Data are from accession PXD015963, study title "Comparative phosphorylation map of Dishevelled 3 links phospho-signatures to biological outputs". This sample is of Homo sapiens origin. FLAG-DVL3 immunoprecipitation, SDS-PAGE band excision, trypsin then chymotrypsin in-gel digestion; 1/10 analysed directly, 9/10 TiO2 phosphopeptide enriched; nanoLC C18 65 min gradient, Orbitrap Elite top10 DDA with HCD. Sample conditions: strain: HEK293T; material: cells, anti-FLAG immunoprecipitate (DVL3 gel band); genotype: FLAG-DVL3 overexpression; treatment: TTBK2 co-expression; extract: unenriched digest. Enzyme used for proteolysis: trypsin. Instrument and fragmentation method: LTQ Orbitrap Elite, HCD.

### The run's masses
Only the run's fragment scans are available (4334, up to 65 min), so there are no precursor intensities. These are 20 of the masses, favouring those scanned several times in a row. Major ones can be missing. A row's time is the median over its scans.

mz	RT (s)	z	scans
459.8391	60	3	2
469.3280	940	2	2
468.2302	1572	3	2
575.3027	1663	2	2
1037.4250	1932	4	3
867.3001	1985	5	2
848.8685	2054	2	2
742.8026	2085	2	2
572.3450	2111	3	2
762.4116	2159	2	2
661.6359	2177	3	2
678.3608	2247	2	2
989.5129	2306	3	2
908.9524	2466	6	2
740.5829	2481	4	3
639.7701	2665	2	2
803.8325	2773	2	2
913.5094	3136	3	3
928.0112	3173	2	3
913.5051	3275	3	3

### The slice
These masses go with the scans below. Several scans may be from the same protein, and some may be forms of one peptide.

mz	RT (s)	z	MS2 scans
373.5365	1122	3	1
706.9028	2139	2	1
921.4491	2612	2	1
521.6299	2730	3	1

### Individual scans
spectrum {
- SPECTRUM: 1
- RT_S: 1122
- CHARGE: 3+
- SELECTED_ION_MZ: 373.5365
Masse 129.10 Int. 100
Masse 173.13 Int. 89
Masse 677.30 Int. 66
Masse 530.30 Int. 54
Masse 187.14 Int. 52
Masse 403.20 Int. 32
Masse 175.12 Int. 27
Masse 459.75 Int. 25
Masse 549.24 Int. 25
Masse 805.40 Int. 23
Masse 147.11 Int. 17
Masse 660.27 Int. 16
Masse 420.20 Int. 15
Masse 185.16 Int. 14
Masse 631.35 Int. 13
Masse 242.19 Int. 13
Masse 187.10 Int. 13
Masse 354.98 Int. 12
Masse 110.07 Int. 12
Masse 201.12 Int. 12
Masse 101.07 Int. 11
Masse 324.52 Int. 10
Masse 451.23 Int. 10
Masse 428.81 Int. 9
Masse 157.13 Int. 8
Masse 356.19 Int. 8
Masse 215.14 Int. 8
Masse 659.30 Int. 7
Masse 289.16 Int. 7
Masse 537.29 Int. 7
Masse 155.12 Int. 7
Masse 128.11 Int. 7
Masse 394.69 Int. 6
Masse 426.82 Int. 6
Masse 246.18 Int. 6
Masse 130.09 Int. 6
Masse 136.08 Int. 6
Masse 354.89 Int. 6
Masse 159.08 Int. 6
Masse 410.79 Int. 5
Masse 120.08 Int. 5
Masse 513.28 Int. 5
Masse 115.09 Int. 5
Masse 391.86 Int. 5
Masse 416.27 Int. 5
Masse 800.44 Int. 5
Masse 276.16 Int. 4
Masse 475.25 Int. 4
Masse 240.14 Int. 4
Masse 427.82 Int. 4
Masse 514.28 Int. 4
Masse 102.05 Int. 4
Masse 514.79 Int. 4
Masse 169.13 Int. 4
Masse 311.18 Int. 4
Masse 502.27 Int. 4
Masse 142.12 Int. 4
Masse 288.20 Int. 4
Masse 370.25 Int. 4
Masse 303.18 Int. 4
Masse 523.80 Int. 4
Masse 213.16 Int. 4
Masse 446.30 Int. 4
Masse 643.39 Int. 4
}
Annotation: y1 (175.12); y2 (289.16); y3 (420.20); y4 (549.24); y5 (677.30); y6 (805.40); y6++ (403.20); y7++ (459.75); b2 (201.12); y5-NH3 (660.27); y6-NH3++ (394.69); y7-NH3++ (451.23); a2 (173.13); internal VL-CO (185.16); internal VL (213.16); internal LK (242.19); internal LKQ (370.25); Q immonium (101.07); E immonium (102.05)
Proposed peptide: TVLKQEMNR
Probability correct: 99%
Source protein: N-alpha-acetyltransferase 15, NatA auxiliary subunit (NAA15, Q9BXJ9)

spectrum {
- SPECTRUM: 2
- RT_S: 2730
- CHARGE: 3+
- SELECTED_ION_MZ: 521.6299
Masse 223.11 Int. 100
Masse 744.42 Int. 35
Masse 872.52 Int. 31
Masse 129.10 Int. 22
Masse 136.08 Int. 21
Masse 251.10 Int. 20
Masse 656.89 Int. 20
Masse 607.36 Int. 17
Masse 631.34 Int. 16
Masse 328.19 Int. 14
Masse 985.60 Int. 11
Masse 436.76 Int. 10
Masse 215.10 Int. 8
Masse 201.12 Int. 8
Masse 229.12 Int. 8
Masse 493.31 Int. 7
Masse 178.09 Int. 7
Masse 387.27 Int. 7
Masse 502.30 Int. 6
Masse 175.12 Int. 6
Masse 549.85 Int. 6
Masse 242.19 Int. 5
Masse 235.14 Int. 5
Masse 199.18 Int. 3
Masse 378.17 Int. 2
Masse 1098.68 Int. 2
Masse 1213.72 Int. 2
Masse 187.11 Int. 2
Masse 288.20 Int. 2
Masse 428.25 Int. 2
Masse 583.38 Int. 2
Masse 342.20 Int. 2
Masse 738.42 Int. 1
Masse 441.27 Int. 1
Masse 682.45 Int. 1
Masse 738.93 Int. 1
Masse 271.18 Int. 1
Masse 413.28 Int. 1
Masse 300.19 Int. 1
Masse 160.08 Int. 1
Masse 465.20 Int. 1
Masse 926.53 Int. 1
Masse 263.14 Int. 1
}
Annotation: y1 (175.12); y2 (288.20); y3 (387.27); y4 (502.30); y5 (631.34); y6 (744.42); y7 (872.52); y7++ (436.76); y8 (985.60); y8++ (493.31); y9 (1098.68); y9++ (549.85); y10 (1213.72); y10++ (607.36); y11++ (656.89); b2 (251.10); b4 (465.20); y2-NH3 (271.18); y7-NH3++ (428.25); a2 (223.11); internal VD-CO (187.11); internal DL-CO (201.12); internal VD (215.10); internal DL (229.12); internal YV-CO (235.14); internal LK (242.19); internal YV (263.14); internal VDL (328.19); internal DLL (342.20); internal YVD (378.17); internal VDLL (441.27); Y immonium (136.08)
Proposed peptide: SYVDLLKLEDVLR
Probability correct: 99%
Source protein: N-alpha-acetyltransferase 15, NatA auxiliary subunit (NAA15, Q9BXJ9)

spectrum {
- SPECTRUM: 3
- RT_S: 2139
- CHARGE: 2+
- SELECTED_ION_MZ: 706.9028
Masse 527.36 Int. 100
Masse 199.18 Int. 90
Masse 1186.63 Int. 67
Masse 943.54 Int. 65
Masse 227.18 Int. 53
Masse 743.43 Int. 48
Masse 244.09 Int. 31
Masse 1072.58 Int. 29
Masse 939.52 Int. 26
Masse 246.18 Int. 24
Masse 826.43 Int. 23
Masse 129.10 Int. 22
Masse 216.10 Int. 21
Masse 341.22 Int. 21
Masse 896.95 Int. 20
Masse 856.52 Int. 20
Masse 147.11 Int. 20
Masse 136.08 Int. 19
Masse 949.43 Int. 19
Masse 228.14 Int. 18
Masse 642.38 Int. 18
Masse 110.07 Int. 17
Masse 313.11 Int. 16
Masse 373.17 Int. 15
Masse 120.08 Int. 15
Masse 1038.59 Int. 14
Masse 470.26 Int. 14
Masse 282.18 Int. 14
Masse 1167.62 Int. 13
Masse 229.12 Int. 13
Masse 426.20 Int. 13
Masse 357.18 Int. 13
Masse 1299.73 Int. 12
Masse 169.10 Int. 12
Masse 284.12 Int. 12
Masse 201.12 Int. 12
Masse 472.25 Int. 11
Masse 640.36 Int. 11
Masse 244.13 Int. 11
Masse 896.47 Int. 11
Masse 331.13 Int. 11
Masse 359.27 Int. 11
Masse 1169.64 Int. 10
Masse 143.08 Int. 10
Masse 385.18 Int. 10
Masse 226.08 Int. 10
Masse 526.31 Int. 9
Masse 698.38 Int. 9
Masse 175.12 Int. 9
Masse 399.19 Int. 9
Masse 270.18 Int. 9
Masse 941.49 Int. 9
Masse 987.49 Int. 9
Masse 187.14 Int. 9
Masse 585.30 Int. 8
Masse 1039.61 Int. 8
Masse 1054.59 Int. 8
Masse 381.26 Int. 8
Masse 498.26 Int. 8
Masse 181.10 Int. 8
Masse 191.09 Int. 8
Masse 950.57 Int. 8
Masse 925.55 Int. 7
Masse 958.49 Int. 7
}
Annotation: y1 (147.11); y2 (246.18); y3 (359.27); y5 (527.36); y6 (642.38); y7 (743.43); y8 (856.52); y9 (943.54); y10 (1072.58); y11 (1186.63); y12 (1299.73); b2 (227.18); b3 (341.22); b4 (470.26); b11 (1167.62); y1-H2O (129.10); y10-H2O (1054.59); y11-NH3++ (585.30); a2 (199.18); precursor-NH3++ (698.38); internal PA (169.10); internal SL (201.12); internal NE-CO (216.10); internal NE-H2O (226.08); internal LN (228.14); internal NE (244.09); internal PAI (282.18); internal DPA (284.12); internal LNE (357.18)
Proposed peptide: ILNESLTDPAIVK
Probability correct: 99%
Source protein: Exosome complex component 10 (EXOSC10, Q01780)

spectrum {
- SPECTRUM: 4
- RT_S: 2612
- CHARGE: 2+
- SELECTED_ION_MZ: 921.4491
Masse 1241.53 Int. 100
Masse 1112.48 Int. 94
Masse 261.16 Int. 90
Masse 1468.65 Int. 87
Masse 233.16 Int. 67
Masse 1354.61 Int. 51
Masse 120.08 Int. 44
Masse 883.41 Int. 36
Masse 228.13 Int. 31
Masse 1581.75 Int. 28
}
Annotation: y7 (883.41); y10 (1112.48); y11 (1241.53); y12 (1354.61); y13 (1468.65); y14 (1581.75); b2 (261.16); a2 (233.16); internal IN (228.13); F immonium (120.08)
Proposed peptide: FLINLEGGDIREESSY
Probability correct: 90%
Source protein: Isoleucine--tRNA ligase, mitochondrial (IARS2, Q9NSE4)

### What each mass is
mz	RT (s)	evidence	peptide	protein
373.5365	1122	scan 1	TVLKQEMNR	NAA15
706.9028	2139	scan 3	ILNESLTDPAIVK	EXOSC10
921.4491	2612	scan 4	FLINLEGGDIREESSY	IARS2
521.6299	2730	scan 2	SYVDLLKLEDVLR	NAA15

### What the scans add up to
- Scans 1 and 2: 2 peptides of N-alpha-acetyltransferase 15, NatA auxiliary subunit (NAA15, Q9BXJ9). These scans cover residues 537-549 and 732-740 of its 866 residues.